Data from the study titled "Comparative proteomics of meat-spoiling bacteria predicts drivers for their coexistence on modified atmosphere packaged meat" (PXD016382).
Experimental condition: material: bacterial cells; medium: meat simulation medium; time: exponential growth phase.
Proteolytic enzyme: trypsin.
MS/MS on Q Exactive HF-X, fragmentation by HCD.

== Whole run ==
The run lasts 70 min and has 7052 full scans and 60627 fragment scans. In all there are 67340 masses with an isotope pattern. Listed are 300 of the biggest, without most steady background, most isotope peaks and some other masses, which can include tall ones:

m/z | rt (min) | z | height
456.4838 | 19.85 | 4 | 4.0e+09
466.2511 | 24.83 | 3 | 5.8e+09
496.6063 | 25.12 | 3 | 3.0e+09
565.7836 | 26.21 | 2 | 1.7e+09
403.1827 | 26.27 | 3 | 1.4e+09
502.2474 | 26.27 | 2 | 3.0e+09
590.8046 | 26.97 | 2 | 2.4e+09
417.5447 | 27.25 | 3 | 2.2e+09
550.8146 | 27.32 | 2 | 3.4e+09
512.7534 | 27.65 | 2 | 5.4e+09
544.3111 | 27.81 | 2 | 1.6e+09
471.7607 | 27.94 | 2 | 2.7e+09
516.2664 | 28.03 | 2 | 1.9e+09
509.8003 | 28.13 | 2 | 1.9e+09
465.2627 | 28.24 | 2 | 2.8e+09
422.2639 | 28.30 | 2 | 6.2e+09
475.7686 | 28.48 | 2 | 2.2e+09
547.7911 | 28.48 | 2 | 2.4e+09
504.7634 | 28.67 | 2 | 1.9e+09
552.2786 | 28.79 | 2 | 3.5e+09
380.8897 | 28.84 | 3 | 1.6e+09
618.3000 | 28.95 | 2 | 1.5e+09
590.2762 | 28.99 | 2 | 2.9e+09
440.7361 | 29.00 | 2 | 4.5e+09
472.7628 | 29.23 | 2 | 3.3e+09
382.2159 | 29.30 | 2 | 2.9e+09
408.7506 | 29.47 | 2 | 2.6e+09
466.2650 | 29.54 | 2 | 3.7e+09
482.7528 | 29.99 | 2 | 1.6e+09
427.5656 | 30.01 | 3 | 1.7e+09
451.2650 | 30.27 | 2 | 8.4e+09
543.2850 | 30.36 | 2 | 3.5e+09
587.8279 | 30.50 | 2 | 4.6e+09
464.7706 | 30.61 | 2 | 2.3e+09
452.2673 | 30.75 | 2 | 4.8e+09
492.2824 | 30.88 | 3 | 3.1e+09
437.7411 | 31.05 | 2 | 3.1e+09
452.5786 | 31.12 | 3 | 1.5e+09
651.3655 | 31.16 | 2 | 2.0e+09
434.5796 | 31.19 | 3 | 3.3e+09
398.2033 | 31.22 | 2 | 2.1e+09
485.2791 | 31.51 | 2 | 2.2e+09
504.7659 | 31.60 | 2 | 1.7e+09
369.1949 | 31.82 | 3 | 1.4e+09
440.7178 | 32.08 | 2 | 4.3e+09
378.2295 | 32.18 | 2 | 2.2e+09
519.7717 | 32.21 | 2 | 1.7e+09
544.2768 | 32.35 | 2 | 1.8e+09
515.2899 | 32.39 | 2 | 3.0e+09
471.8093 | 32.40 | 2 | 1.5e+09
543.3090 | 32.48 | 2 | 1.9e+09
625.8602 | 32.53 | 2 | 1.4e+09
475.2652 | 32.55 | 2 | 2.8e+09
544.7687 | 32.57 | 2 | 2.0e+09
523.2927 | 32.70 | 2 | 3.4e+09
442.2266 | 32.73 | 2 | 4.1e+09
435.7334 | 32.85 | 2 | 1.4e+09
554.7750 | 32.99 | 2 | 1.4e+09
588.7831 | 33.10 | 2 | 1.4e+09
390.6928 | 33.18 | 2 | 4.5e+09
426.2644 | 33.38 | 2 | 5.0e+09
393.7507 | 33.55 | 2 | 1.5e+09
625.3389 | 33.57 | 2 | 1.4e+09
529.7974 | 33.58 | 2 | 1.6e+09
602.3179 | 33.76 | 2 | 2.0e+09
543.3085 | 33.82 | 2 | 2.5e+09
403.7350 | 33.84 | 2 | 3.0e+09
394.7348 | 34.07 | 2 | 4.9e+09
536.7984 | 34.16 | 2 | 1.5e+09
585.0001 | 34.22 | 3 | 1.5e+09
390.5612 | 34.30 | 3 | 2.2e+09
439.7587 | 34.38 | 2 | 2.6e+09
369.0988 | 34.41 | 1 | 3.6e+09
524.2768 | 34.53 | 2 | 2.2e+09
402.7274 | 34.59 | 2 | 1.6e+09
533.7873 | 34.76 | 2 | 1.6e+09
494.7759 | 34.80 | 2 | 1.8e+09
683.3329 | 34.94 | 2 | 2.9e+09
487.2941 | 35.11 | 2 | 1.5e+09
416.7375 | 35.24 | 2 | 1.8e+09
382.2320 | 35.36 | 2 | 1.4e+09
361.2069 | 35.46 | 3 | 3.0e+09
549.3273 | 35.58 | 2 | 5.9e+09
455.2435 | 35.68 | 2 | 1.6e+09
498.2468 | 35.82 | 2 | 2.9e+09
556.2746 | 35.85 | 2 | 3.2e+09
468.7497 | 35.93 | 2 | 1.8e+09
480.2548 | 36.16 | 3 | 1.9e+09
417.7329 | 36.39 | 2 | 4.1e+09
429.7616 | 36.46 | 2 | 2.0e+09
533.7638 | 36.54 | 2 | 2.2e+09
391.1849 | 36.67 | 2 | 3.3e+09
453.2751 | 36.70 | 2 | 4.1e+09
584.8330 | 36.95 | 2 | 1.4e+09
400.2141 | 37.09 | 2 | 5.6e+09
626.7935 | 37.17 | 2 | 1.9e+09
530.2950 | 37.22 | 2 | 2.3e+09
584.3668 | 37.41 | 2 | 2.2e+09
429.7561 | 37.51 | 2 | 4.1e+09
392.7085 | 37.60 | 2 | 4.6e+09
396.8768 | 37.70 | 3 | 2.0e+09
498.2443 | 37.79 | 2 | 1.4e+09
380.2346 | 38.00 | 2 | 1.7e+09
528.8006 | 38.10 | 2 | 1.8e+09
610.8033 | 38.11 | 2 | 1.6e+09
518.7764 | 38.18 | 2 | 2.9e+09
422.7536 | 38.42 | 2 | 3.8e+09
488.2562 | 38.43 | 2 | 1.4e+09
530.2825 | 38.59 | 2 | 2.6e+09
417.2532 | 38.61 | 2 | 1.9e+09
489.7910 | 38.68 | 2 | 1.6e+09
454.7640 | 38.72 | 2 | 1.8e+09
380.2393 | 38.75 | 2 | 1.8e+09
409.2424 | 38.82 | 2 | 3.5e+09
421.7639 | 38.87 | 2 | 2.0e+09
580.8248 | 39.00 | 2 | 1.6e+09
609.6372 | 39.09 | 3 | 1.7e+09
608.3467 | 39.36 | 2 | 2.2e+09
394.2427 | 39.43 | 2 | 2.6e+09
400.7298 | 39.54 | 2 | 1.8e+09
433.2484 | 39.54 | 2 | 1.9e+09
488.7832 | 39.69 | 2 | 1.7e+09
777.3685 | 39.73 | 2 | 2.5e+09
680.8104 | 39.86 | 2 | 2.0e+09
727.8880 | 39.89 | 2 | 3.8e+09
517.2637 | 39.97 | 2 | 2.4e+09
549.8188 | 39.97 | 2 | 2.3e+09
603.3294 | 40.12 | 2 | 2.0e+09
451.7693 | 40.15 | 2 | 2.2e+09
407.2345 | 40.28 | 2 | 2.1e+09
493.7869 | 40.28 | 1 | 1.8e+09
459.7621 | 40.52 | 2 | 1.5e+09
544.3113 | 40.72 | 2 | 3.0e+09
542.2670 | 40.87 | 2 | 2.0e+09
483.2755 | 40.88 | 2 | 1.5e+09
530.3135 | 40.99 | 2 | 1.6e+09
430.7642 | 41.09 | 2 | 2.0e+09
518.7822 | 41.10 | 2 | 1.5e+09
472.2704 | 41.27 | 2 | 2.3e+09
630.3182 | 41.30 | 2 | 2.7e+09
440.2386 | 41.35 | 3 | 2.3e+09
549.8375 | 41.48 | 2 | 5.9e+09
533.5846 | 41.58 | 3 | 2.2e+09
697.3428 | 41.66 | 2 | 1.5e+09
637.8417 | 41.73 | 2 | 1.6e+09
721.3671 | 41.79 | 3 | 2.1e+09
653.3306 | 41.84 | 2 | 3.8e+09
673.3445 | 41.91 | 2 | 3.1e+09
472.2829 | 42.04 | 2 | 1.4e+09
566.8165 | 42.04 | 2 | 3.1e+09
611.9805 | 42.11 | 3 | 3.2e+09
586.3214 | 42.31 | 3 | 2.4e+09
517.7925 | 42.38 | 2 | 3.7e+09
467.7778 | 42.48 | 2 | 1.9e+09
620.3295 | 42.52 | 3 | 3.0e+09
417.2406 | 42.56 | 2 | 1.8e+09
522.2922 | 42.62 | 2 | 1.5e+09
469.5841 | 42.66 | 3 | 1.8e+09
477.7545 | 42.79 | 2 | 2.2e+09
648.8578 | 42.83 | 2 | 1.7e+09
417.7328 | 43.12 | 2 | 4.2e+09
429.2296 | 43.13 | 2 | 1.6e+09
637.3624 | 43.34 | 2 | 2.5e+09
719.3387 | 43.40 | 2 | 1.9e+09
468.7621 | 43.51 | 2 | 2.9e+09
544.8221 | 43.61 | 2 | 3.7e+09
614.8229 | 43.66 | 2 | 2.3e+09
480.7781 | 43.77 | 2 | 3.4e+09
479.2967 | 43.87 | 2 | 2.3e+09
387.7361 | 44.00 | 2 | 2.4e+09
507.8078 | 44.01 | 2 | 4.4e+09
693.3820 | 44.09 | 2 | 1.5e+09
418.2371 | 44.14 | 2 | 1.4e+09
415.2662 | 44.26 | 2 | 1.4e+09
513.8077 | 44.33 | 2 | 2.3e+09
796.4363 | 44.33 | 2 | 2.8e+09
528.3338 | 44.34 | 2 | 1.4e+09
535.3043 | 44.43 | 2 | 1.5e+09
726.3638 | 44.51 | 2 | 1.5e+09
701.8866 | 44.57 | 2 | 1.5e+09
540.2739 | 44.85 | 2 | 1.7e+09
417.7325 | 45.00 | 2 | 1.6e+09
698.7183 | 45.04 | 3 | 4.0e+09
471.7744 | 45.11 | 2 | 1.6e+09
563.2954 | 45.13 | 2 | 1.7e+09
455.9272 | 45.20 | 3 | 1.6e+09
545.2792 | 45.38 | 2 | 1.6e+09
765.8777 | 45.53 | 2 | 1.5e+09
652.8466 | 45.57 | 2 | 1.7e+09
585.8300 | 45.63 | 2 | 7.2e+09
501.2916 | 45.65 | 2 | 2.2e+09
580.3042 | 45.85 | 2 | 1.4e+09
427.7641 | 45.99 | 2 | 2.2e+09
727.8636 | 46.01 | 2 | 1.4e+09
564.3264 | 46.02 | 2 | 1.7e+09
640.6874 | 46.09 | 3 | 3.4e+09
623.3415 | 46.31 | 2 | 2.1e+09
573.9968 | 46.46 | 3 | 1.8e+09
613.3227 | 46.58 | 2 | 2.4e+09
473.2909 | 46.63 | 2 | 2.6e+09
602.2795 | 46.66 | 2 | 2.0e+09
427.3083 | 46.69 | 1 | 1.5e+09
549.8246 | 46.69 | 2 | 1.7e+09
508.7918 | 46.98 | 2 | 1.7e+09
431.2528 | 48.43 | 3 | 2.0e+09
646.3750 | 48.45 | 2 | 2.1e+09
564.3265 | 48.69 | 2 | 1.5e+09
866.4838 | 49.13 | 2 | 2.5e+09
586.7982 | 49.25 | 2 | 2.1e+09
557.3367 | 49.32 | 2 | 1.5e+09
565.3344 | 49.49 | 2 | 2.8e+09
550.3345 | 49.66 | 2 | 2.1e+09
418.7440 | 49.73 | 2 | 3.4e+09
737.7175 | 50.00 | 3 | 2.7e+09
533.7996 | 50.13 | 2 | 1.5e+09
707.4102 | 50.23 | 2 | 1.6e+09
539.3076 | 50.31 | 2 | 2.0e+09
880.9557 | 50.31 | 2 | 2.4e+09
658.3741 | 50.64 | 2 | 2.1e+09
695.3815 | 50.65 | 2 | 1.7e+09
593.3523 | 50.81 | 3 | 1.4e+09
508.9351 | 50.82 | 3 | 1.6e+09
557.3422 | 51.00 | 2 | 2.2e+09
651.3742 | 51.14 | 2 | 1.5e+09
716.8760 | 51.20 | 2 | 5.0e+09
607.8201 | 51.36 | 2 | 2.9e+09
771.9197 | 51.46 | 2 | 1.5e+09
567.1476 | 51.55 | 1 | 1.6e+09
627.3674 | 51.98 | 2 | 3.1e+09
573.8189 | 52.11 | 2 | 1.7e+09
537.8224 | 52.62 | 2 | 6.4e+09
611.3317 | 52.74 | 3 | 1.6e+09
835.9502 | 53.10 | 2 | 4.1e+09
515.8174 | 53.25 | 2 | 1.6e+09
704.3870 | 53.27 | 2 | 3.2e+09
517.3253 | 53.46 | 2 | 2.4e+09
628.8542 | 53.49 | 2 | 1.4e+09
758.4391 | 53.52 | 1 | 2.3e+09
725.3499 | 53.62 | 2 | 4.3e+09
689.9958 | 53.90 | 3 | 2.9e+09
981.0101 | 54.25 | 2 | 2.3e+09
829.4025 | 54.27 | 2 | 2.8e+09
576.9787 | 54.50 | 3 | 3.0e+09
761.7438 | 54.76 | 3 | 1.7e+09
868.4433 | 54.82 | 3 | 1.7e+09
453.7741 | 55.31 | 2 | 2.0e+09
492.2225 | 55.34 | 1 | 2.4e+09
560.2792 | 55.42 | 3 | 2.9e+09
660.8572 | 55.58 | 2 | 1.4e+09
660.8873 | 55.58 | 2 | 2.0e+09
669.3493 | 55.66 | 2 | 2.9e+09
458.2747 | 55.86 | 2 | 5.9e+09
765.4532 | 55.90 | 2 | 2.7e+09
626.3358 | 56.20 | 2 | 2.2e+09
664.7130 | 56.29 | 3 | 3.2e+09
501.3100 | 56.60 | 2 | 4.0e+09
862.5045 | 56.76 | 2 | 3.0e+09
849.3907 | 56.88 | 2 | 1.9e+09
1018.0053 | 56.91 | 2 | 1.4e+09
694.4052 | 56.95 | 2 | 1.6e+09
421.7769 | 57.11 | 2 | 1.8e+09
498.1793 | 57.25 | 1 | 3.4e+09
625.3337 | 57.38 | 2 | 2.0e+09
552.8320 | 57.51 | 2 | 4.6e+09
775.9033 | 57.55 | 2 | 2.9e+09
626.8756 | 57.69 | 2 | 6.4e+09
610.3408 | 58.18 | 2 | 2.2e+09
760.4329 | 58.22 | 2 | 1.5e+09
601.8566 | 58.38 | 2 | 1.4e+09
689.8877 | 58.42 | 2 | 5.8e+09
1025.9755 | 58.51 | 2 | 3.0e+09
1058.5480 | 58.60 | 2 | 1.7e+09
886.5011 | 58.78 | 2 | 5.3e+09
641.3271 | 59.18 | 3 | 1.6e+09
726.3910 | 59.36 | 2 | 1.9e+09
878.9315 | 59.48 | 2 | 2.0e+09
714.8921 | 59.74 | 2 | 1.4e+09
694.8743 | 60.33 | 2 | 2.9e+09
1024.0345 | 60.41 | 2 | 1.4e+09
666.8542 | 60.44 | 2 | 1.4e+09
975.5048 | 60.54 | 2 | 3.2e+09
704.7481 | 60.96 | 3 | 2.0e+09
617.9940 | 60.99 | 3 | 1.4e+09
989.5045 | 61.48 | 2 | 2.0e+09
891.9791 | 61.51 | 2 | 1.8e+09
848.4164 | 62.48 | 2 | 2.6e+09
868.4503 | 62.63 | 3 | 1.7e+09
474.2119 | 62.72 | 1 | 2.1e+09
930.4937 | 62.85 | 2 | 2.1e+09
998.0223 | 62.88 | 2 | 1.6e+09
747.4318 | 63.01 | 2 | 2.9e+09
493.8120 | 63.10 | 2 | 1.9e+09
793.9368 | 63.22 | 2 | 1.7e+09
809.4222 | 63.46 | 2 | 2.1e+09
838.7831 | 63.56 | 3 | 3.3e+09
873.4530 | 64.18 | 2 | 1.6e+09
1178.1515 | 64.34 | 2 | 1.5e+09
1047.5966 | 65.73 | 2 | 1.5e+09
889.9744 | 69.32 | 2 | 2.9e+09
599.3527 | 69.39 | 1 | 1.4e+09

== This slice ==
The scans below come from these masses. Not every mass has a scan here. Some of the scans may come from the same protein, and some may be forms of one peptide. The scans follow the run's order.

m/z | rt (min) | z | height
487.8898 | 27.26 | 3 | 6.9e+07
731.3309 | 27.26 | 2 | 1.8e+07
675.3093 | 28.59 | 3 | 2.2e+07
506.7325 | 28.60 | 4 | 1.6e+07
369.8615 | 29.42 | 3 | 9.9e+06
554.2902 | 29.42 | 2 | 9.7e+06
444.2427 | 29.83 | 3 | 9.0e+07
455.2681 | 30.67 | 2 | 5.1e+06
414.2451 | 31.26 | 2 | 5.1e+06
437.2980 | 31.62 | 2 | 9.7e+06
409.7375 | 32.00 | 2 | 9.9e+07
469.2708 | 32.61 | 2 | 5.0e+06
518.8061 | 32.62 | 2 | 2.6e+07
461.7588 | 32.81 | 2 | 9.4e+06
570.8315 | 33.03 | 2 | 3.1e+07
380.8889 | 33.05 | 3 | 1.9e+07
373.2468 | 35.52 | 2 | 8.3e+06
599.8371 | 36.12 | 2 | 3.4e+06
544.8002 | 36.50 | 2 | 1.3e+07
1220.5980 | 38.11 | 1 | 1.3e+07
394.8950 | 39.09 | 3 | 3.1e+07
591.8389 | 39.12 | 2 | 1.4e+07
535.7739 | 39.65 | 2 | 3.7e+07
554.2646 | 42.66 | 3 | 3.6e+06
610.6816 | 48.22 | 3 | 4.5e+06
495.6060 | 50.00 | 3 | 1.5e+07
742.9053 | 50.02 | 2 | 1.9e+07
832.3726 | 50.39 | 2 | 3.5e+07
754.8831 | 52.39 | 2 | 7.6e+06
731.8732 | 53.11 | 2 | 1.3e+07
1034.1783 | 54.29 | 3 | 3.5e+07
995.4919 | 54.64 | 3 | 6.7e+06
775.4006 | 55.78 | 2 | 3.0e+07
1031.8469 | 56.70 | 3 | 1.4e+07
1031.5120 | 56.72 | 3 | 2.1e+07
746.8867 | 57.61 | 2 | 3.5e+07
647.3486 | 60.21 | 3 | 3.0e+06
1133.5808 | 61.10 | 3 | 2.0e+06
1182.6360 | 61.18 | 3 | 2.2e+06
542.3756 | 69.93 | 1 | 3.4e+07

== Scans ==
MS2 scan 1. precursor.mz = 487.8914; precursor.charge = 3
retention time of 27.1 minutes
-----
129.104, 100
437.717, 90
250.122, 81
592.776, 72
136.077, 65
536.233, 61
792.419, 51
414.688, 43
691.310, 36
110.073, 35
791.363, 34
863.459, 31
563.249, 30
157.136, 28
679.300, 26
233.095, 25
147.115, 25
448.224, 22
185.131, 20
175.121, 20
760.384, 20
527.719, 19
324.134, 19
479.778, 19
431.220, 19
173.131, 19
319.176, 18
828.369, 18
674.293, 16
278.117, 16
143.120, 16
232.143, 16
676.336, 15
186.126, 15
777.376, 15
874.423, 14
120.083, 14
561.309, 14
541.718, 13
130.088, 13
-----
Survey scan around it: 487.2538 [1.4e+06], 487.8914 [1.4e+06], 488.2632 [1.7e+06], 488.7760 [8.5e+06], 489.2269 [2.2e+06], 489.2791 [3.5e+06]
Putative IDs:
1. NYLNEHQDESGR	99%
Source protein: Ribonuclease 3 (rnc, A0AB35FYD2)
Interpreted peaks:
mz,ion
250.122,a2
592.776,y10++
136.077,imm(Y)
536.233,y9++
414.688,y7++
691.310,y6
110.073,imm(H)
563.249,y5
448.224,y4
175.121,y1
527.719,y9-NH3++
319.176,y3
828.369,y7
278.117,b2
232.143,y2

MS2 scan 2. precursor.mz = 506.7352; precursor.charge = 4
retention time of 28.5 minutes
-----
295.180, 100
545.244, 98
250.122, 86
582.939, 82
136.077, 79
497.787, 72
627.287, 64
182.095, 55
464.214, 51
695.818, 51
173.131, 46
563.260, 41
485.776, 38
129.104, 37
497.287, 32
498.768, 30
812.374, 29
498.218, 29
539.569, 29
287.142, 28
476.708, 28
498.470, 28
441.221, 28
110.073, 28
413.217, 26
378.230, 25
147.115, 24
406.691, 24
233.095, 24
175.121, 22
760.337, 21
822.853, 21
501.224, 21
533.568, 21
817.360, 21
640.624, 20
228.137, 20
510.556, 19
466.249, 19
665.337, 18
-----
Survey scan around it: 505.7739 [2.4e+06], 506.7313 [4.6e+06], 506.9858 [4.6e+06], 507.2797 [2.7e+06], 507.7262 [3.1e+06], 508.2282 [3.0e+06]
Against scan 1, the neutral mass is about 562.26 Da heavier. The peaks in common include scan 1's y1. Shifted by that mass, divided by the ion's charge: that scan's y7++ to 695.818 (y11++ here), y9++ to 817.360 (y13++ here).
Putative IDs:
1. NYLNEHQDESGRDYQR	99%
Source protein: Ribonuclease 3 (rnc, A0AB35FYD2)
Interpreted peaks:
mz,ion
545.244,y13+++
250.122,a2
582.939,y14+++
136.077,imm(Y)
627.287,y10++
464.214,y11+++
695.818,y11++
563.260,y9++
441.221,y7++
110.073,imm(H)
175.121,y1
760.337,y12++
817.360,y13++
228.137,internal-LN
466.249,y3

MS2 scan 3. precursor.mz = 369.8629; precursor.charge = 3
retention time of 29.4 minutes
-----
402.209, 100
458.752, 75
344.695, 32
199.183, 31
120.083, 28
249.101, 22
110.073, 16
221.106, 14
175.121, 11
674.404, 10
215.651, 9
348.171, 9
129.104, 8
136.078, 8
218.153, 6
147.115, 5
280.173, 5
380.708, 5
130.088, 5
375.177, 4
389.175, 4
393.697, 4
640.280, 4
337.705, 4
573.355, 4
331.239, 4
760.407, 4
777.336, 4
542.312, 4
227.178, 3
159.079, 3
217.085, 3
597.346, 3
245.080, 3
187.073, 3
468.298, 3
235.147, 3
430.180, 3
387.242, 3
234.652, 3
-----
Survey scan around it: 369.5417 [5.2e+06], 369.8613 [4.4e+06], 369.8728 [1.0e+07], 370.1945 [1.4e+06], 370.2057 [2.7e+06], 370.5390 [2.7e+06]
Putative IDs:
1. [Gln->pyro-Glu]-QHVYEHIAK	99%
Source protein: CBS domain-containing protein (KII88_09095, A0AB35G1G5)
Interpreted peaks:
mz,ion
249.101,b2
110.073,imm(H)
221.106,a2
348.171,b3
129.104,y1-H2O
136.078,imm(Y)
218.153,y2
147.115,y1
380.708,y6++
130.088,y1-NH3
389.175,b6++
640.280,b5
331.239,y3
760.407,y6
777.336,b6
597.346,y5
468.298,y4
430.180,internal-YEH
234.652,y4++

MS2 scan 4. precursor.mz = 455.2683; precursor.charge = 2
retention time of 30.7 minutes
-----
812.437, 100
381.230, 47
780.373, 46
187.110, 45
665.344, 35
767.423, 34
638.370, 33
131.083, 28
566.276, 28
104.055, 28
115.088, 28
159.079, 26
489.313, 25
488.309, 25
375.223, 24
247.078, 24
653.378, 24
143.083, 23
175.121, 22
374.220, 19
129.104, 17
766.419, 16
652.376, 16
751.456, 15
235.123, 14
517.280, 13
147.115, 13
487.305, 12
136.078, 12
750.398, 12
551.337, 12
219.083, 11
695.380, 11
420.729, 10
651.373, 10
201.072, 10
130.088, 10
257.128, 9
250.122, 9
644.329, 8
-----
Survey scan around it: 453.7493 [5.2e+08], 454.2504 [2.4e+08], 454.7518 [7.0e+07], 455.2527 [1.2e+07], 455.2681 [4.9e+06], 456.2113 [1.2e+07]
Putative IDs:
1. SALSGIPHK	99%
Source protein: LacI family DNA-binding transcriptional regulator (KII88_00995, A0AB35FX72)
Interpreted peaks:
mz,ion
381.230,y3
638.370,y6
131.083,a2
159.079,b2
129.104,y1-H2O
751.456,y7
147.115,y1
551.337,y5
130.088,y1-NH3

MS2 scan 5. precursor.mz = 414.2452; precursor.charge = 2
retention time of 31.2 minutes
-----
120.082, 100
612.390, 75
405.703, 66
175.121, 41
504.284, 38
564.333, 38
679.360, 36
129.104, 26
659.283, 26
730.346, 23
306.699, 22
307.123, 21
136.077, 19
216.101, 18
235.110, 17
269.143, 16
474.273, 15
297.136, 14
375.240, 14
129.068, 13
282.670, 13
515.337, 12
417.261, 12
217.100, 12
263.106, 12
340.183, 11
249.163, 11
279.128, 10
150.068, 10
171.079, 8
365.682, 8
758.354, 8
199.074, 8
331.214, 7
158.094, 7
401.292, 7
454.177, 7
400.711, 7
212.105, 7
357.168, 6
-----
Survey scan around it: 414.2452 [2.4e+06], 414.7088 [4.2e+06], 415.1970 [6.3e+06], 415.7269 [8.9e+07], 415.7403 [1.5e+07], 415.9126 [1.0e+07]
Putative IDs:
1. TNPNIIR	98%
Source protein: DNA-3-methyladenine glycosylase (C122C_0194, A0A9Q3SVU8)
Interpreted peaks:
mz,ion
612.390,y5
175.121,y1
306.699,y5++
216.101,b2
515.337,y4
199.074,b2-NH3
158.094,y1-NH3
401.292,y3

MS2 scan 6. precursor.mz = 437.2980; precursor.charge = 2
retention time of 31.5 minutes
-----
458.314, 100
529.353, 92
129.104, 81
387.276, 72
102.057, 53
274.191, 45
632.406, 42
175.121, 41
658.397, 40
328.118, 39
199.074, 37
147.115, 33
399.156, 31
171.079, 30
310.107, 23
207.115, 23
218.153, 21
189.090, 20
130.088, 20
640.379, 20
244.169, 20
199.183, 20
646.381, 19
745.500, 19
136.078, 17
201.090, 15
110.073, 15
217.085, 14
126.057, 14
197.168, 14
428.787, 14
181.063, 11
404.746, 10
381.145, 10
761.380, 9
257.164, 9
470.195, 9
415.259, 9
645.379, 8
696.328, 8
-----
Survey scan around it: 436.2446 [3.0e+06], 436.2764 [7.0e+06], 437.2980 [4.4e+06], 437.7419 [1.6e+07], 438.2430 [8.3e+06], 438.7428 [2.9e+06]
Putative IDs:
1. KISTIIAK	90%
Source protein: CBS domain-containing protein (KII88_09095, A0AB35G1G5)
Interpreted peaks:
mz,ion
632.406,y6
147.115,y1
218.153,y2
130.088,y1-NH3
428.787,precursor-NH3++

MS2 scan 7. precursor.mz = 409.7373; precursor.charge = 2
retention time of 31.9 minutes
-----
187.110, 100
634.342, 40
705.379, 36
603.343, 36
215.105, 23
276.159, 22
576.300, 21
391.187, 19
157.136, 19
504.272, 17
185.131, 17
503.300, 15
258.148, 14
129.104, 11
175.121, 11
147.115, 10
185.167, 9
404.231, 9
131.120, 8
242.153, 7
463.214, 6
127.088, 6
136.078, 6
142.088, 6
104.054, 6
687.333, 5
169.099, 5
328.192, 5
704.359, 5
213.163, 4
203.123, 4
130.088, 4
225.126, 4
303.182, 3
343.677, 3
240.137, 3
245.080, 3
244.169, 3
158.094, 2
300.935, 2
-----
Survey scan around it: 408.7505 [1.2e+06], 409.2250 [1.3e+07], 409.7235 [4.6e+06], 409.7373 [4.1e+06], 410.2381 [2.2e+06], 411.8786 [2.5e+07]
Putative IDs:
1. IAMVQTR	98%
Source protein: Ribonuclease 3 (rnc, A0AB35FYD2)
Interpreted peaks:
mz,ion
634.342,y5
705.379,y6
157.136,a2
185.131,b2
503.300,y4
175.121,y1
404.231,y3
104.054,imm(M)
158.094,y1-NH3

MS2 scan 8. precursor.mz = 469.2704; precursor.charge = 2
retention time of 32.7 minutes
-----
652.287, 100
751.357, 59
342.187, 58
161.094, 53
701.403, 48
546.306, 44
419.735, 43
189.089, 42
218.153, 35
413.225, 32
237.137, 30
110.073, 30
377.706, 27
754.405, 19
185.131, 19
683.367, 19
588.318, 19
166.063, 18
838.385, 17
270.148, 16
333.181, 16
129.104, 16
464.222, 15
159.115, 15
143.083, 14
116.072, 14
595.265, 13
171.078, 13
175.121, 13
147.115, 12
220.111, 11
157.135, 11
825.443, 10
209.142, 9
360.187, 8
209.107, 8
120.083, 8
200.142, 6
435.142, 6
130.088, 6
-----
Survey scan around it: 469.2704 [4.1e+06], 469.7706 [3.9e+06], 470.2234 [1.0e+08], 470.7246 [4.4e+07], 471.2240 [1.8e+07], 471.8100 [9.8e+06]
Putative IDs:
1. VHLNEGIR	98%
Source protein: Ribonuclease 3 (rnc, A0AB35FYD2)
Interpreted peaks:
mz,ion
701.403,y6
419.735,y7++
237.137,b2
110.073,imm(H)
588.318,y5
175.121,y1
209.142,a2

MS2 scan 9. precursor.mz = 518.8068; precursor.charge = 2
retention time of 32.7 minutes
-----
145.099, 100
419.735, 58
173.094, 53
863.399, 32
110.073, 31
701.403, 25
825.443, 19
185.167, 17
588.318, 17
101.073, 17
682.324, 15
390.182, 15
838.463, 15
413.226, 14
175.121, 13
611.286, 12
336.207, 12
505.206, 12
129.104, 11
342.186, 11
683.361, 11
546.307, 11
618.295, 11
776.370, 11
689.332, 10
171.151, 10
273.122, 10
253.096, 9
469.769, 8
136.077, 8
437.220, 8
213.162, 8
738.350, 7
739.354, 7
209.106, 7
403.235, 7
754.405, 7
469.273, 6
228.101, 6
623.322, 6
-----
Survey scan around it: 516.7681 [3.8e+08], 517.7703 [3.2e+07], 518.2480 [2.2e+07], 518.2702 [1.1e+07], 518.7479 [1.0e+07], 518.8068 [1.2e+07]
Against scan 8, this peptide measures about 99.07 Da heavier. The two peak together, so the shorter may have broken off the longer in the ion source. Recurring here: that scan's y1, y5, y6 and y7++. Shifted by that mass: that scan's b2 to 336.207 (b3 here).
Putative IDs:
1. VVHLNEGIR	99%
Source protein: Ribonuclease 3 (rnc, A0AB35FYD2)
Interpreted peaks:
mz,ion
419.735,y7++
110.073,imm(H)
701.403,y6
588.318,y5
838.463,y7
175.121,y1
336.207,b3
546.307,b5-NH3
171.151,a2
469.273,y8++

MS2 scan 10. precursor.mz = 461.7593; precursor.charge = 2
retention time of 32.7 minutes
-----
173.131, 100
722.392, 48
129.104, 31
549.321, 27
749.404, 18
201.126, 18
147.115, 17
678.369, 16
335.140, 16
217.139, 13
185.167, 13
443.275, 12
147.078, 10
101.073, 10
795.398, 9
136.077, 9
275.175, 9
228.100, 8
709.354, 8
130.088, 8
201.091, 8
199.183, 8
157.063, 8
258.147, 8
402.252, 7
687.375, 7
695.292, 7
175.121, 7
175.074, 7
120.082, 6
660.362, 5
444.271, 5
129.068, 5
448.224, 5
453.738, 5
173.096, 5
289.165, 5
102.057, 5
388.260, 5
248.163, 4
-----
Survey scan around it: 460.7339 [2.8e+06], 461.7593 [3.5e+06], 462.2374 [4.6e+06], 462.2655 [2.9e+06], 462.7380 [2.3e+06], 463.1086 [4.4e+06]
Putative IDs:
1. TVGNYLQK	99%
Source protein: LacI family DNA-binding transcriptional regulator (KII88_00995, A0AB35FX72)
Interpreted peaks:
mz,ion
173.131,a2
722.392,y6
129.104,y1-H2O
201.126,b2
147.115,y1
335.140,internal-GNY
101.073,imm(Q)
136.077,imm(Y)
275.175,y2
130.088,y1-NH3
258.147,b3
448.224,internal-GNYL
388.260,y3

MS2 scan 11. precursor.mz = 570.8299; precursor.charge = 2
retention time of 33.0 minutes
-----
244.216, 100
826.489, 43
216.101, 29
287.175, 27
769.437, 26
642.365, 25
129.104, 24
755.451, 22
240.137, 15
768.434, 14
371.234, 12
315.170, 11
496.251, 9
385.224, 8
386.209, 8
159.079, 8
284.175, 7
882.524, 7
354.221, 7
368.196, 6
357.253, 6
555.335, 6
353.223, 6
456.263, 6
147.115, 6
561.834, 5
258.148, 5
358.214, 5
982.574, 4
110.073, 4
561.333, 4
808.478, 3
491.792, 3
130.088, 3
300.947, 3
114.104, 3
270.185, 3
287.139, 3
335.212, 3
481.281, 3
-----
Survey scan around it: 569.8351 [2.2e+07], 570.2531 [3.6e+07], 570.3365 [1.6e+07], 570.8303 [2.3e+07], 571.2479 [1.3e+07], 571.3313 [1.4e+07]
Putative IDs:
1. TGGVALSVATHK	99%
Source protein: CBS domain-containing protein (KII88_09095, A0AB35G1G5)
Interpreted peaks:
mz,ion
826.489,y8
216.101,b3
287.175,a4
642.365,y6
129.104,y1-H2O
755.451,y7
240.137,internal-SVA-H2O
371.234,internal-VALS
315.170,b4
385.224,y3
386.209,b5
159.079,b2
284.175,y2
368.196,b5-H2O
555.335,y5
456.263,y4
147.115,y1
258.148,internal-SVA
358.214,a5
982.574,y10
110.073,imm(H)
808.478,y8-H2O
491.792,y10++
130.088,y1-NH3
481.281,b6-H2O

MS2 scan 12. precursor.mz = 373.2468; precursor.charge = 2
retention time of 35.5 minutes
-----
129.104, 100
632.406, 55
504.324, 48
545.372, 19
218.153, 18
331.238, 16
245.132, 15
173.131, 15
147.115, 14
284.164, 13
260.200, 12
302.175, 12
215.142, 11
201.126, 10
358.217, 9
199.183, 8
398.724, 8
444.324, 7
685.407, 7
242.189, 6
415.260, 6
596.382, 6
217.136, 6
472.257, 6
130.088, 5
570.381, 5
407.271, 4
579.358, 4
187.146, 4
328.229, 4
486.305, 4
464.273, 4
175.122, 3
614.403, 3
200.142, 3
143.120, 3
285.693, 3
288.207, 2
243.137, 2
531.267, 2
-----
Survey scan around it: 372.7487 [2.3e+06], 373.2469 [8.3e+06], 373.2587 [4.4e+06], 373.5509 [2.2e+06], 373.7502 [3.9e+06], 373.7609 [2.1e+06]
Against scan 6, the neutral mass is about 128.10 Da lighter. Shared peaks include that scan's y1, y2 and y6.
Putative IDs:
1. ISTIIAK	90%
Source protein: CBS domain-containing protein (KII88_09095, A0AB35G1G5)
Interpreted peaks:
mz,ion
129.104,y1-H2O
632.406,y6
545.372,y5
218.153,y2
331.238,y3
173.131,a2
147.115,y1
284.164,b3-H2O
302.175,b3
201.126,b2
444.324,y4
415.260,b4
130.088,y1-NH3
328.229,internal-TII
200.142,y2-H2O

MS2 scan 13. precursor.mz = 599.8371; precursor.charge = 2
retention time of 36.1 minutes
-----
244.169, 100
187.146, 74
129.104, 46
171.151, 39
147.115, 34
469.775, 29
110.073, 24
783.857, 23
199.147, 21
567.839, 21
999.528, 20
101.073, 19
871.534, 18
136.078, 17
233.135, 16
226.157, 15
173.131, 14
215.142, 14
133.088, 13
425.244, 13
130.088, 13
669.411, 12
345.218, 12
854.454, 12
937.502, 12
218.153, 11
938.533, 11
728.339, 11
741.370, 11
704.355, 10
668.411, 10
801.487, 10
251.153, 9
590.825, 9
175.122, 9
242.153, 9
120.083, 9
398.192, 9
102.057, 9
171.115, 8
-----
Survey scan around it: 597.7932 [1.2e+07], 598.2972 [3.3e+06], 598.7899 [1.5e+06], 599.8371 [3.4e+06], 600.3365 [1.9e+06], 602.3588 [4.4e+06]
Putative IDs:
1. M[Oxidation]LHETLITPK	99%
Source protein: CBS domain-containing protein (KII88_09095, A0AB35G1G5)
Interpreted peaks:
mz,ion
244.169,y2
129.104,y1-H2O
147.115,y1
469.775,y8++
110.073,imm(H)
567.839,precursor-CH4SO++
233.135,a2
226.157,y2-H2O
130.088,y1-NH3
345.218,y3
854.454,b7
937.502,b8-H2O
741.370,b6
801.487,y7
590.825,precursor-H2O++
398.192,b3
102.057,imm(E)

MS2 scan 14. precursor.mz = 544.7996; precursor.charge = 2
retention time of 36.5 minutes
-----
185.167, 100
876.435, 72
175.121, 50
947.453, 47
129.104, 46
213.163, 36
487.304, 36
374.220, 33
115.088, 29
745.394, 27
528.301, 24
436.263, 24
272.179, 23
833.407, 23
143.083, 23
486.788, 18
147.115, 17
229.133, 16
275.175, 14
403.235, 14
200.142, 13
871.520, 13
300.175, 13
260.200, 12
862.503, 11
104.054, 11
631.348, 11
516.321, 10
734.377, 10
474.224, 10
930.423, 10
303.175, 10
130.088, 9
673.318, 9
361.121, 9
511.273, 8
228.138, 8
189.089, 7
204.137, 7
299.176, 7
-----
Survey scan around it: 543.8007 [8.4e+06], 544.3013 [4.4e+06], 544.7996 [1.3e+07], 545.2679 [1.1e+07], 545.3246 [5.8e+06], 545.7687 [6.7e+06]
Putative IDs:
1. VIMNDIQAGK	99%
Source protein: LacI family DNA-binding transcriptional regulator (KII88_00995, A0AB35FX72)
Interpreted peaks:
mz,ion
185.167,a2
876.435,y8
129.104,y1-H2O
213.163,b2
745.394,y7
147.115,y1
275.175,y3
403.235,y4
104.054,imm(M)
631.348,y6
516.321,y5
130.088,y1-NH3
361.121,internal-MND
204.137,y2

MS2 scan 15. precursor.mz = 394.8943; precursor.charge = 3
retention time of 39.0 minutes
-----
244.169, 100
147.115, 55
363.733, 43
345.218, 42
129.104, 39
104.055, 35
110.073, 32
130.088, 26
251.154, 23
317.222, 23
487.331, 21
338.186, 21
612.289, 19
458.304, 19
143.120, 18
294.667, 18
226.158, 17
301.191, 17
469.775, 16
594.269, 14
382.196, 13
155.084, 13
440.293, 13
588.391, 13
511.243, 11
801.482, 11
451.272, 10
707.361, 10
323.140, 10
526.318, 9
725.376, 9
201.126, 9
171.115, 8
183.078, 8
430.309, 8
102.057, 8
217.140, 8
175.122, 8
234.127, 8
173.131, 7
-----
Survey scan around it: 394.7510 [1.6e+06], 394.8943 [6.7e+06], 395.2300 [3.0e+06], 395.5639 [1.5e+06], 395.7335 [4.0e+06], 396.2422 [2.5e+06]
Against scan 13, the neutral mass is about 16.00 Da lighter. The peaks in common include that scan's y1, y2, y3, y7 and y8++. Moved by the same mass: that scan's b3 to 382.196, b6 to 725.376.
Putative IDs:
1. MLHETLITPK	99%
Source protein: CBS domain-containing protein (KII88_09095, A0AB35G1G5)
Interpreted peaks:
mz,ion
244.169,y2
147.115,y1
345.218,y3
129.104,y1-H2O
104.055,imm(M)
110.073,imm(H)
130.088,y1-NH3
251.154,internal-LH
612.289,b5
458.304,y4
226.158,y2-H2O
469.775,y8++
382.196,b3
440.293,y4-H2O
511.243,b4
801.482,y7
707.361,b6-H2O
526.318,y9++
725.376,b6
102.057,imm(E)
217.140,a2

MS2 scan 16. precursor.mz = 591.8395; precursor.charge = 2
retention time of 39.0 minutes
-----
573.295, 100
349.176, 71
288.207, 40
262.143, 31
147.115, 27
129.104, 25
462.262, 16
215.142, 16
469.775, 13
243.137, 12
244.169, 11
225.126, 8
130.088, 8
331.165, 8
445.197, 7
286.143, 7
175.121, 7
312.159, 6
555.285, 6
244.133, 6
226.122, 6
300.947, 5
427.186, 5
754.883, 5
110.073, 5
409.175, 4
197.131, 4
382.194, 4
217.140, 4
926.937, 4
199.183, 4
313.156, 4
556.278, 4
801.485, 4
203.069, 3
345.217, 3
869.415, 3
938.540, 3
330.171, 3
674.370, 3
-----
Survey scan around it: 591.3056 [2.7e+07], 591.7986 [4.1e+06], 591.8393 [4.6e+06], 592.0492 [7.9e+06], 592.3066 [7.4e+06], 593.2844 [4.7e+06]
The same neutral mass as scan 15, in a different charge state and at about the same time. Shared peaks include that scan's b3, y1, y2, y3, y7 and y8++.
Putative IDs:
1. MLHETLITPK	99%
Source protein: CBS domain-containing protein (KII88_09095, A0AB35G1G5)
Interpreted peaks:
mz,ion
147.115,y1
129.104,y1-H2O
469.775,y8++
244.169,y2
130.088,y1-NH3
110.073,imm(H)
382.194,b3
217.140,a2
801.485,y7
345.217,y3
938.540,y8

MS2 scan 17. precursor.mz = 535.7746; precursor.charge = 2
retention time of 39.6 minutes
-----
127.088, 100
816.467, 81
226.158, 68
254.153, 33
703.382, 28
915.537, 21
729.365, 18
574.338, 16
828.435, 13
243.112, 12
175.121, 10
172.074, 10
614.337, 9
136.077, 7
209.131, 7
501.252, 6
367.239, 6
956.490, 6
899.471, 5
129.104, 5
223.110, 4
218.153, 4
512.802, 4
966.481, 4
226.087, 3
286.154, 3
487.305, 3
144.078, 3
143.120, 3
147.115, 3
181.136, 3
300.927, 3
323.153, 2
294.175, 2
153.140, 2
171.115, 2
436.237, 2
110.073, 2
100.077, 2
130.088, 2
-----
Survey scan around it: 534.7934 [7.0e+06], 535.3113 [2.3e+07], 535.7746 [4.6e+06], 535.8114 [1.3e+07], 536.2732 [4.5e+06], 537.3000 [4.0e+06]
Putative IDs:
1. NGAVDIYYR	99%
Source protein: Ribonuclease 3 (rnc, A0AB35FYD2)
Interpreted peaks:
mz,ion
729.365,y5
828.435,y6
243.112,b3
175.121,y1
172.074,b2
614.337,y4
136.077,imm(Y)
501.252,y3
956.490,y8
899.471,y7
226.087,b3-NH3
144.078,a2

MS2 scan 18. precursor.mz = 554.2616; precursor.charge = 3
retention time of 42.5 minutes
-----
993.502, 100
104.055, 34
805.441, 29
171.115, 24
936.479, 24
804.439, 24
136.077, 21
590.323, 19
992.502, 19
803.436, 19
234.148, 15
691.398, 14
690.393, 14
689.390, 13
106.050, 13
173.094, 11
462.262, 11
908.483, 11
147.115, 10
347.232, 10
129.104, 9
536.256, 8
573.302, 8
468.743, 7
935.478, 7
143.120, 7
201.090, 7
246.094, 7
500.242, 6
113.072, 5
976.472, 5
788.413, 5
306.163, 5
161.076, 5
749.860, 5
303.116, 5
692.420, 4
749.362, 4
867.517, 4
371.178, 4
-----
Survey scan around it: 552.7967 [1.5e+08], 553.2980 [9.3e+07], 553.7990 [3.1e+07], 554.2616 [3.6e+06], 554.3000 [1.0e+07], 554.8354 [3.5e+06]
Putative IDs:
1. TADGANFDYPFDLSK	80%
2. something else	20%
Interpreted peaks:
mz,ion
136.077,imm(Y)
234.148,y2
173.094,b2
462.262,y4
147.115,y1
347.232,y3
129.104,y1-H2O

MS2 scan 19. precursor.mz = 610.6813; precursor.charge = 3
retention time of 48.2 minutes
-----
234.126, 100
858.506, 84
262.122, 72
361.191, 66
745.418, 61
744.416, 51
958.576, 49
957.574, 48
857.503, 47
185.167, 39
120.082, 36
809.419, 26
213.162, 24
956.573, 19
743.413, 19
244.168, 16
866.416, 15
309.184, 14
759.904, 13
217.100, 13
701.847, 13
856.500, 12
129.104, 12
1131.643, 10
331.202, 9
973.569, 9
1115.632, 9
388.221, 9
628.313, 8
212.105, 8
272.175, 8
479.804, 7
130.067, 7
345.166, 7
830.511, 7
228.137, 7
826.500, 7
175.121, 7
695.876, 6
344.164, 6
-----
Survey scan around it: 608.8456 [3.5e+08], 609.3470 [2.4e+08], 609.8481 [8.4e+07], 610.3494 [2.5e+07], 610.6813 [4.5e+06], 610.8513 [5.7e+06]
Putative IDs:
1. IVVGAMQSAFALNQKPR	99%
Source protein: LacI family DNA-binding transcriptional regulator (KII88_00995, A0AB35FX72)
Interpreted peaks:
mz,ion
185.167,a2
120.082,imm(F)
213.162,b2
759.904,y14++
1131.643,y10
973.569,y8
272.175,y2
826.500,y7
175.121,y1
695.876,y12++

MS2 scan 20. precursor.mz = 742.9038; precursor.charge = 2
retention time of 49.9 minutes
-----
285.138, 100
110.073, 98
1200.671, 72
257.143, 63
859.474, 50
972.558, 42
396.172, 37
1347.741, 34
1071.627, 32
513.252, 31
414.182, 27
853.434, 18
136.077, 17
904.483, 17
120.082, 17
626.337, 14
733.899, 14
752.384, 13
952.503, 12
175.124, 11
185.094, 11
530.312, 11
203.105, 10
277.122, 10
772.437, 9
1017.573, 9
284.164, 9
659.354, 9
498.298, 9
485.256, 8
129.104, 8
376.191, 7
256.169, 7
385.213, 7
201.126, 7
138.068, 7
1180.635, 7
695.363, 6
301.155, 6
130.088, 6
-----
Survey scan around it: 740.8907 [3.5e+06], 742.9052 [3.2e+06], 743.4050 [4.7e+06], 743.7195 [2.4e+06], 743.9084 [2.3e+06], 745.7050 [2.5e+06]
Putative IDs:
1. HFEVISIENLQR	99%
Source protein: CBS domain-containing protein (KII88_09095, A0AB35G1G5)
Interpreted peaks:
mz,ion
285.138,b2
110.073,imm(H)
1200.671,y10
257.143,a2
859.474,y7
972.558,y8
396.172,b3-H2O
1347.741,y11
1071.627,y9
513.252,b4
414.182,b3
120.082,imm(F)
626.337,b5
733.899,precursor-H2O++
530.312,y4
277.122,internal-FE
772.437,y6
659.354,y5
485.256,a4
376.191,internal-FEV
201.126,internal-IS
695.363,b6-H2O

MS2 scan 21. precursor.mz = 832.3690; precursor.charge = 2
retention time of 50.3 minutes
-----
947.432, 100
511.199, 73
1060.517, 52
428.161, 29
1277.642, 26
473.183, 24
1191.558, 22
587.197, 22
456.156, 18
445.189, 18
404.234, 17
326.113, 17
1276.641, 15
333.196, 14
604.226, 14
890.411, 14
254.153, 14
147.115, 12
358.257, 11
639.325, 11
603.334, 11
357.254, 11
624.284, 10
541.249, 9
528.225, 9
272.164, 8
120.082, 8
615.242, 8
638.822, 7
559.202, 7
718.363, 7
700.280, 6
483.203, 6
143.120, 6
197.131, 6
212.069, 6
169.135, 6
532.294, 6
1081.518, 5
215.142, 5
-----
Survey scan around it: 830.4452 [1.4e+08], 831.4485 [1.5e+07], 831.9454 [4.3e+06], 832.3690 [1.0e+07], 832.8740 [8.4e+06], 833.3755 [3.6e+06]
Putative IDs: none found

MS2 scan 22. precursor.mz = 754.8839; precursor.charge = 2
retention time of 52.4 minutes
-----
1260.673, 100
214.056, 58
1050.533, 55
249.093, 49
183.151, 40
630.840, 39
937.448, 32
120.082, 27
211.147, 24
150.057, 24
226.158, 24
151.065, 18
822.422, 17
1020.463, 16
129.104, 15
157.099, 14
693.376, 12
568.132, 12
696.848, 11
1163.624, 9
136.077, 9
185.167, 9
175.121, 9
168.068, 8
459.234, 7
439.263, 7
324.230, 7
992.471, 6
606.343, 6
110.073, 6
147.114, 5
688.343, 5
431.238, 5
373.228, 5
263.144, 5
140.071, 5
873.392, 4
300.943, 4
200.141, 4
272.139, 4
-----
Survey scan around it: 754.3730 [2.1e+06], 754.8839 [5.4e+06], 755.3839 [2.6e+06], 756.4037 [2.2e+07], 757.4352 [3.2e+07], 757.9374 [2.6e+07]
Putative IDs:
1. TM[Oxidation]PILDESGNLFR	99%
Source protein: CBS domain-containing protein (KII88_09095, A0AB35G1G5)
Interpreted peaks:
mz,ion
1260.673,y11
1050.533,y9
249.093,b2
183.151,internal-PI-CO
630.840,y11++
937.448,y8
120.082,imm(F)
211.147,internal-PI
822.422,y7
693.376,y6
1163.624,y10
175.121,y1
459.234,b4
439.263,internal-PILD
324.230,internal-PIL
606.343,y5
431.238,a4

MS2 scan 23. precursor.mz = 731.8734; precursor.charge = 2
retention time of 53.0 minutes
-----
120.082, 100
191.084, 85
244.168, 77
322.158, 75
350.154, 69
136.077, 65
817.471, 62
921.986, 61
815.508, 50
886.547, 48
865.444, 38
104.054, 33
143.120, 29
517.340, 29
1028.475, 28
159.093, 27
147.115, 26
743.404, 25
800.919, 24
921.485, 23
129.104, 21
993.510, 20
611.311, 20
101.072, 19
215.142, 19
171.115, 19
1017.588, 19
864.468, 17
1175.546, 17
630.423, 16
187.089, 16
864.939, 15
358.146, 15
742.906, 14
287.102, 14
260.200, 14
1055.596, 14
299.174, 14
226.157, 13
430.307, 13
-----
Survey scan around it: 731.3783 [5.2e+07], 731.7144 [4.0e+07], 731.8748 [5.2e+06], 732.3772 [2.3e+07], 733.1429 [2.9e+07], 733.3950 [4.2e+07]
Putative IDs:
1. NGDMNLPVTTIMR isolated at M+1	40%
2. something else	60%
Source protein: CBS domain-containing protein (KII88_09095, A0AB35G1G5), if the peptide is right
Interpreted peaks:
mz,ion
817.471,y7
104.054,imm(M)
287.102,b3

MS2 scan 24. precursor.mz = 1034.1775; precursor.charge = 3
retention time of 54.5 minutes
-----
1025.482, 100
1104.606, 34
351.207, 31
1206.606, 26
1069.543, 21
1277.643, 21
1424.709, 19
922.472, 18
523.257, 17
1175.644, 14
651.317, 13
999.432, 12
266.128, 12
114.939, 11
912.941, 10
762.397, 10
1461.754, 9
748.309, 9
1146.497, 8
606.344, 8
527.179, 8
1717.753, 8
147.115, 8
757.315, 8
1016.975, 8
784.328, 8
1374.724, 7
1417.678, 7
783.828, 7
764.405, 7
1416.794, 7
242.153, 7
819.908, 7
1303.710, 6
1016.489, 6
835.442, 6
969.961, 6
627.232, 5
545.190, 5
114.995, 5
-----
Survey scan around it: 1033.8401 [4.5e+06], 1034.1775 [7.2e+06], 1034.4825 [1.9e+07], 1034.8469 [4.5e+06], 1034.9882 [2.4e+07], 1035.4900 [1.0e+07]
Putative IDs: none found

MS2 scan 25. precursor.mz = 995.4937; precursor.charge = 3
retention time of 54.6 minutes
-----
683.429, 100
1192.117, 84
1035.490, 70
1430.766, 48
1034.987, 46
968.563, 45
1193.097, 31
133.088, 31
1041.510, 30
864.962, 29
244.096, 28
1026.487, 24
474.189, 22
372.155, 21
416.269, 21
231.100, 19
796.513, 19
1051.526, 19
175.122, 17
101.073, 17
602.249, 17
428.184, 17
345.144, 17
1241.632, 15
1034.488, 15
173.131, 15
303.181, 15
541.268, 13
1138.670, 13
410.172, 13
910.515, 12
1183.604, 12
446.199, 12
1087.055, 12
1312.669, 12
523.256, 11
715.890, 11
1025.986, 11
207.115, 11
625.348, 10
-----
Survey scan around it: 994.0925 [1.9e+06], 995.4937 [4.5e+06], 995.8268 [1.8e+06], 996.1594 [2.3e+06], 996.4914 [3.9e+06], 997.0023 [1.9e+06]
Putative IDs:
1. TENEQPLAGNTQLFEASISVDDHELAR	90%
Source protein: Ribonuclease 3 (rnc, A0AB35FYD2)
Interpreted peaks:
mz,ion
1192.117,y22++
1041.510,y9
474.189,b4
372.155,internal-NEQ
231.100,b2
1051.526,y19++
175.122,y1
101.073,imm(Q)
602.249,b5
345.144,b3
1241.632,y11
1183.604,y22-NH3++
1087.055,y20++
1312.669,y12
625.348,y5

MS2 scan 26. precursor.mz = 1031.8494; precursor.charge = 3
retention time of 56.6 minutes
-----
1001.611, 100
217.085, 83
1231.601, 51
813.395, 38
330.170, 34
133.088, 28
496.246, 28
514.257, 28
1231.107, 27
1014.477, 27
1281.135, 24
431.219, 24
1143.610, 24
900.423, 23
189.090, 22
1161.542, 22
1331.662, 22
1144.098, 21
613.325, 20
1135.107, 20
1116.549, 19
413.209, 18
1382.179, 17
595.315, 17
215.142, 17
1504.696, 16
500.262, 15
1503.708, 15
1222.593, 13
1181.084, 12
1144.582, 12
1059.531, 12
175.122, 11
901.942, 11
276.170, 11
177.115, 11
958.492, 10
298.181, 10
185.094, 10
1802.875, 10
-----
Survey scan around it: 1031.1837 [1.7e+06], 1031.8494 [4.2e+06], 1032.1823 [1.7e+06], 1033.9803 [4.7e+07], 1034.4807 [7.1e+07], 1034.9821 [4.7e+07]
Putative IDs:
1. SELTTVTENTTIAQVN[Deamidated]DLFNSPSESHTR isolated at M+1	70%
2. SELTTVTENTTIAQ[Deamidated]VNDLFNSPSESHTR isolated at M+1	20%
Source protein: CBS domain-containing protein (KII88_09095, A0AB35G1G5)
Interpreted peaks (top candidate):
mz,ion
217.085,b2
1231.601,y22++
813.395,y7
330.170,b3
514.257,b5-H2O
1014.477,y9
1281.135,y23++
431.219,b4
900.423,y8
189.090,a2
1161.542,y10
1331.662,y24++
613.325,b6-H2O
1116.549,y20++
413.209,b4-H2O
1382.179,y25++
215.142,internal-LT
1504.696,y13
500.262,y4
1222.593,y22-H2O++
1181.084,y21++
1059.531,y19++
175.122,y1
901.942,y16++
276.170,y2
185.094,internal-SP
1802.875,y16

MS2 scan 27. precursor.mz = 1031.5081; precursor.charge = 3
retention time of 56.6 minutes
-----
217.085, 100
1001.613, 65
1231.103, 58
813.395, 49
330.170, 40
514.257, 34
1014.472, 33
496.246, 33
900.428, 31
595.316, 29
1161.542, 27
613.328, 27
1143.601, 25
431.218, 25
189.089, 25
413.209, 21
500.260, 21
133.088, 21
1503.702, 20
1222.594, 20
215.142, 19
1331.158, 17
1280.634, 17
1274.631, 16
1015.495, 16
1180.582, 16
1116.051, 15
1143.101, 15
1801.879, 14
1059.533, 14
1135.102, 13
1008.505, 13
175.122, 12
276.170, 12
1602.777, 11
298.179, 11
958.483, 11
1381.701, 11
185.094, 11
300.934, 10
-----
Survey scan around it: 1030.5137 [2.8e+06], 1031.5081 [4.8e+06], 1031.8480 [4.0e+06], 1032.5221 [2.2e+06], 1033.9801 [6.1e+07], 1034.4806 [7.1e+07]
Putative IDs:
1. SELTTVTENTTIAQVNDLFNSPSESHTR isolated at M+1	99%
Source protein: CBS domain-containing protein (KII88_09095, A0AB35G1G5)
Interpreted peaks:
mz,ion
217.085,b2
1231.103,y22++
813.395,y7
330.170,b3
514.257,b5-H2O
1014.472,y9
900.428,y8
1161.542,y10
613.328,b6-H2O
431.218,b4
189.089,a2
413.209,b4-H2O
500.260,y4
1503.702,y13
1222.594,y22-NH3++
215.142,internal-LT
1331.158,y24++
1280.634,y23++
1274.631,y11
1180.582,y21++
1116.051,y20++
1801.879,y16
1008.505,y18++
175.122,y1
276.170,y2
1602.777,y14
185.094,internal-SP

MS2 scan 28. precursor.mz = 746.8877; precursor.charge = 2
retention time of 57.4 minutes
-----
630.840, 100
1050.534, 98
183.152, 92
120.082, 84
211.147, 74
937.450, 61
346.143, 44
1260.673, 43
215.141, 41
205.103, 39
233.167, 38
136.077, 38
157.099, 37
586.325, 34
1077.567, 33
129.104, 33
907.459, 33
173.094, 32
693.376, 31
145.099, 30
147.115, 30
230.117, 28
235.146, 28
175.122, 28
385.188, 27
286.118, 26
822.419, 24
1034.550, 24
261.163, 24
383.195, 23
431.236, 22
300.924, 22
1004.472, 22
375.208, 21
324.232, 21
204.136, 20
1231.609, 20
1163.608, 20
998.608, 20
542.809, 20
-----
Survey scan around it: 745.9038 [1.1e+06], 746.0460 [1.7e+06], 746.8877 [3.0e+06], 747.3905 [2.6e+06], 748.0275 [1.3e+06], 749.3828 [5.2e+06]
Relative to scan 22, the neutral mass is about 15.99 Da lighter. The peaks in common include that scan's y1, y6, y7, y8, y9, y11 and y11++.
Putative IDs:
1. TMPILDESGNLFR	99%
Source protein: CBS domain-containing protein (KII88_09095, A0AB35G1G5)
Interpreted peaks:
mz,ion
630.840,y11++
1050.534,y9
120.082,imm(F)
937.450,y8
1260.673,y11
205.103,a2
693.376,y6
175.122,y1
822.419,y7
375.208,internal-NLF
324.232,internal-PIL

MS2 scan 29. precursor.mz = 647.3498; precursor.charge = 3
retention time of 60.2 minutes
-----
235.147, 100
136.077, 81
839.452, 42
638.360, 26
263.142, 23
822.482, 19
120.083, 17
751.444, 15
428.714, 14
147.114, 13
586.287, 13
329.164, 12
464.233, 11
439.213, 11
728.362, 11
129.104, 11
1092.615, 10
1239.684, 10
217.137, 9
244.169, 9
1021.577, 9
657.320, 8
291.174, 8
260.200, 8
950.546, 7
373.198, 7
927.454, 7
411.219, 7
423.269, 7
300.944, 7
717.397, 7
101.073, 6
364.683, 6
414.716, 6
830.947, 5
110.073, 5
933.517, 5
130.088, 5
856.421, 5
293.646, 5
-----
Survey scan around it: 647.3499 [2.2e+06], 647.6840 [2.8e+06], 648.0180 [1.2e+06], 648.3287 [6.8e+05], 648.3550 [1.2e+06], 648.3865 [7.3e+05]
Putative IDs:
1. YVPFGHFAAQALSQYLK	99%
Source protein: Tyrosine recombinase XerC (xerC, A0AB35G038)
Interpreted peaks:
mz,ion
235.147,a2
136.077,imm(Y)
839.452,y15++
638.360,y5
263.142,b2
822.482,y7
120.083,imm(F)
751.444,y6
147.114,y1
586.287,internal-PFGHF
439.213,internal-PFGH
129.104,y1-H2O
1092.615,y10
1239.684,y11
1021.577,y9
657.320,internal-PFGHFA
260.200,y2
950.546,y8
423.269,y3
717.397,y13++
101.073,imm(Q)
830.947,y15-NH3++
110.073,imm(H)
933.517,y8-NH3
130.088,y1-NH3

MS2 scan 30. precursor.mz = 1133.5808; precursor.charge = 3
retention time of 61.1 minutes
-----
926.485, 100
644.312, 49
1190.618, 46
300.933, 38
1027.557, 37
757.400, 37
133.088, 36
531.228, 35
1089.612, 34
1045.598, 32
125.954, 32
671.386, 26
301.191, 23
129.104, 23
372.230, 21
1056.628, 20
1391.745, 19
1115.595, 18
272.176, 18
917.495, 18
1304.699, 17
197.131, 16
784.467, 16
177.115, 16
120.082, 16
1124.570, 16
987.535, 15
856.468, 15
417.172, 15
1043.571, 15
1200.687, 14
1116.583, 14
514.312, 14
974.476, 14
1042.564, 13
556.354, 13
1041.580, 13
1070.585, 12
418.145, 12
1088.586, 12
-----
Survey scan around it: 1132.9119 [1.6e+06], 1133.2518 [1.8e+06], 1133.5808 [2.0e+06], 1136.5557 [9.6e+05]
Putative IDs: unidentified

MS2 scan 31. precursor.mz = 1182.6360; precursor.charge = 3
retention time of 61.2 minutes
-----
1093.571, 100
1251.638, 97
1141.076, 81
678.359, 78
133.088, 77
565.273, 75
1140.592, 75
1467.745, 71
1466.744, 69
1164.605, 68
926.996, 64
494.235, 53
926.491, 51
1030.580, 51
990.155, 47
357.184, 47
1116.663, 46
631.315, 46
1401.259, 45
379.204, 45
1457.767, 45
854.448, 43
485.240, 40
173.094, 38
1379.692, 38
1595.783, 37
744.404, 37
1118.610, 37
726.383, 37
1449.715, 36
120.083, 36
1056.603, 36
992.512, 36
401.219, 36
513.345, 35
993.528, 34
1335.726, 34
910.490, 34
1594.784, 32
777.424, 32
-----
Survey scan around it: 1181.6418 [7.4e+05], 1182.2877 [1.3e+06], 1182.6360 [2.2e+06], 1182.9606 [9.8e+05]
Putative IDs: no confident match

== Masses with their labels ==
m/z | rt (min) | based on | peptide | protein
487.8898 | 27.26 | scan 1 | NYLNEHQDESGR | rnc
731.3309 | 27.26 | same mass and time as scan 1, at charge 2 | NYLNEHQDESGR | rnc
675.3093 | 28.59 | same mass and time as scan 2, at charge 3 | NYLNEHQDESGRDYQR | rnc
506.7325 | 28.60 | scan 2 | NYLNEHQDESGRDYQR | rnc
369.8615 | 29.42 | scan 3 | [Gln->pyro-Glu]-QHVYEHIAK | CBS domain-containing protein (A0AB35G1G5)
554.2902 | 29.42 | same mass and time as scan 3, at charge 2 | [Gln->pyro-Glu]-QHVYEHIAK | CBS domain-containing protein (A0AB35G1G5)
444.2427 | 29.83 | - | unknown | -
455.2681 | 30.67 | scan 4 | SALSGIPHK | LacI family DNA-binding transcriptional regulator (A0AB35FX72)
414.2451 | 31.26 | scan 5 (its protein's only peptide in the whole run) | TNPNIIR | DNA-3-methyladenine glycosylase (A0A9Q3SVU8) (rests on one peptide)
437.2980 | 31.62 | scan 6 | KISTIIAK | CBS domain-containing protein (A0AB35G1G5)
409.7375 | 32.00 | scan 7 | IAMVQTR | rnc
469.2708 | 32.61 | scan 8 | VHLNEGIR | rnc
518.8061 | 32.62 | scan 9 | VVHLNEGIR | rnc
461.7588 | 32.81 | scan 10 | TVGNYLQK | LacI family DNA-binding transcriptional regulator (A0AB35FX72)
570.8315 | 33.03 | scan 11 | TGGVALSVATHK | CBS domain-containing protein (A0AB35G1G5)
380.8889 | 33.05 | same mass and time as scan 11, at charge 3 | TGGVALSVATHK | CBS domain-containing protein (A0AB35G1G5)
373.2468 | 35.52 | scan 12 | ISTIIAK | CBS domain-containing protein (A0AB35G1G5)
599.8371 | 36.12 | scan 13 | M[Oxidation]LHETLITPK | CBS domain-containing protein (A0AB35G1G5)
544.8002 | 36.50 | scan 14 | VIMNDIQAGK | LacI family DNA-binding transcriptional regulator (A0AB35FX72)
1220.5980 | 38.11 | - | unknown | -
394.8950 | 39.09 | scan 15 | MLHETLITPK | CBS domain-containing protein (A0AB35G1G5)
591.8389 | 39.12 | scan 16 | MLHETLITPK | CBS domain-containing protein (A0AB35G1G5)
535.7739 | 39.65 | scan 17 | NGAVDIYYR | rnc
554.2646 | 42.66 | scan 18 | TADGANFDYPFDLSK (uncertain) | -
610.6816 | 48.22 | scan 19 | IVVGAMQSAFALNQKPR | LacI family DNA-binding transcriptional regulator (A0AB35FX72)
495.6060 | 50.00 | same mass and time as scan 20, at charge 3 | HFEVISIENLQR | CBS domain-containing protein (A0AB35G1G5)
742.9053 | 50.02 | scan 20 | HFEVISIENLQR | CBS domain-containing protein (A0AB35G1G5)
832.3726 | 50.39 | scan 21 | unknown | -
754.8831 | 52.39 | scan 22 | TM[Oxidation]PILDESGNLFR | CBS domain-containing protein (A0AB35G1G5)
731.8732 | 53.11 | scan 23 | NGDMNLPVTTIMR isolated at M+1 (only a guess) | CBS domain-containing protein (A0AB35G1G5), if the peptide is right
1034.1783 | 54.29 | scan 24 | unknown | -
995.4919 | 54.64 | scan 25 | TENEQPLAGNTQLFEASISVDDHELAR | rnc
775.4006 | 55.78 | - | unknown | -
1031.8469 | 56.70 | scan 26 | SELTTVTENTTIAQVN[Deamidated]DLFNSPSESHTR isolated at M+1 (uncertain) | CBS domain-containing protein (A0AB35G1G5)
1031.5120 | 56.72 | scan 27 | SELTTVTENTTIAQVNDLFNSPSESHTR isolated at M+1 | CBS domain-containing protein (A0AB35G1G5)
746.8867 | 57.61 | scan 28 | TMPILDESGNLFR | CBS domain-containing protein (A0AB35G1G5)
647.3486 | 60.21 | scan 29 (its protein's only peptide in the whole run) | YVPFGHFAAQALSQYLK | xerC (rests on one peptide)
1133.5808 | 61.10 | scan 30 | unknown | -
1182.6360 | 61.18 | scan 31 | unknown | -
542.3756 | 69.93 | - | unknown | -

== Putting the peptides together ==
- Scans 1, 2, 7, 8, 9, 17 and 25: 7 peptides of Ribonuclease 3 (rnc, A0AB35FYD2). These scans cover residues 32-47, 81-87, 95-103 and 174-209 of its 233 residues.
- Scans 3, 6, 11, 12, 13, 15, 16, 20, 22, 26, 27 and 28: 8 peptides of CBS domain-containing protein (KII88_09095, A0AB35G1G5). These scans cover residues 1-51, 57-65, 133-144, 151-158 and 201-212 of its 214 residues. Scan 23 may belong here too.
- Scans 4, 10, 14 and 19: 4 peptides of LacI family DNA-binding transcriptional regulator (KII88_00995, A0AB35FX72). These scans cover residues 154-171, 200-208 and 242-258 of its 320 residues.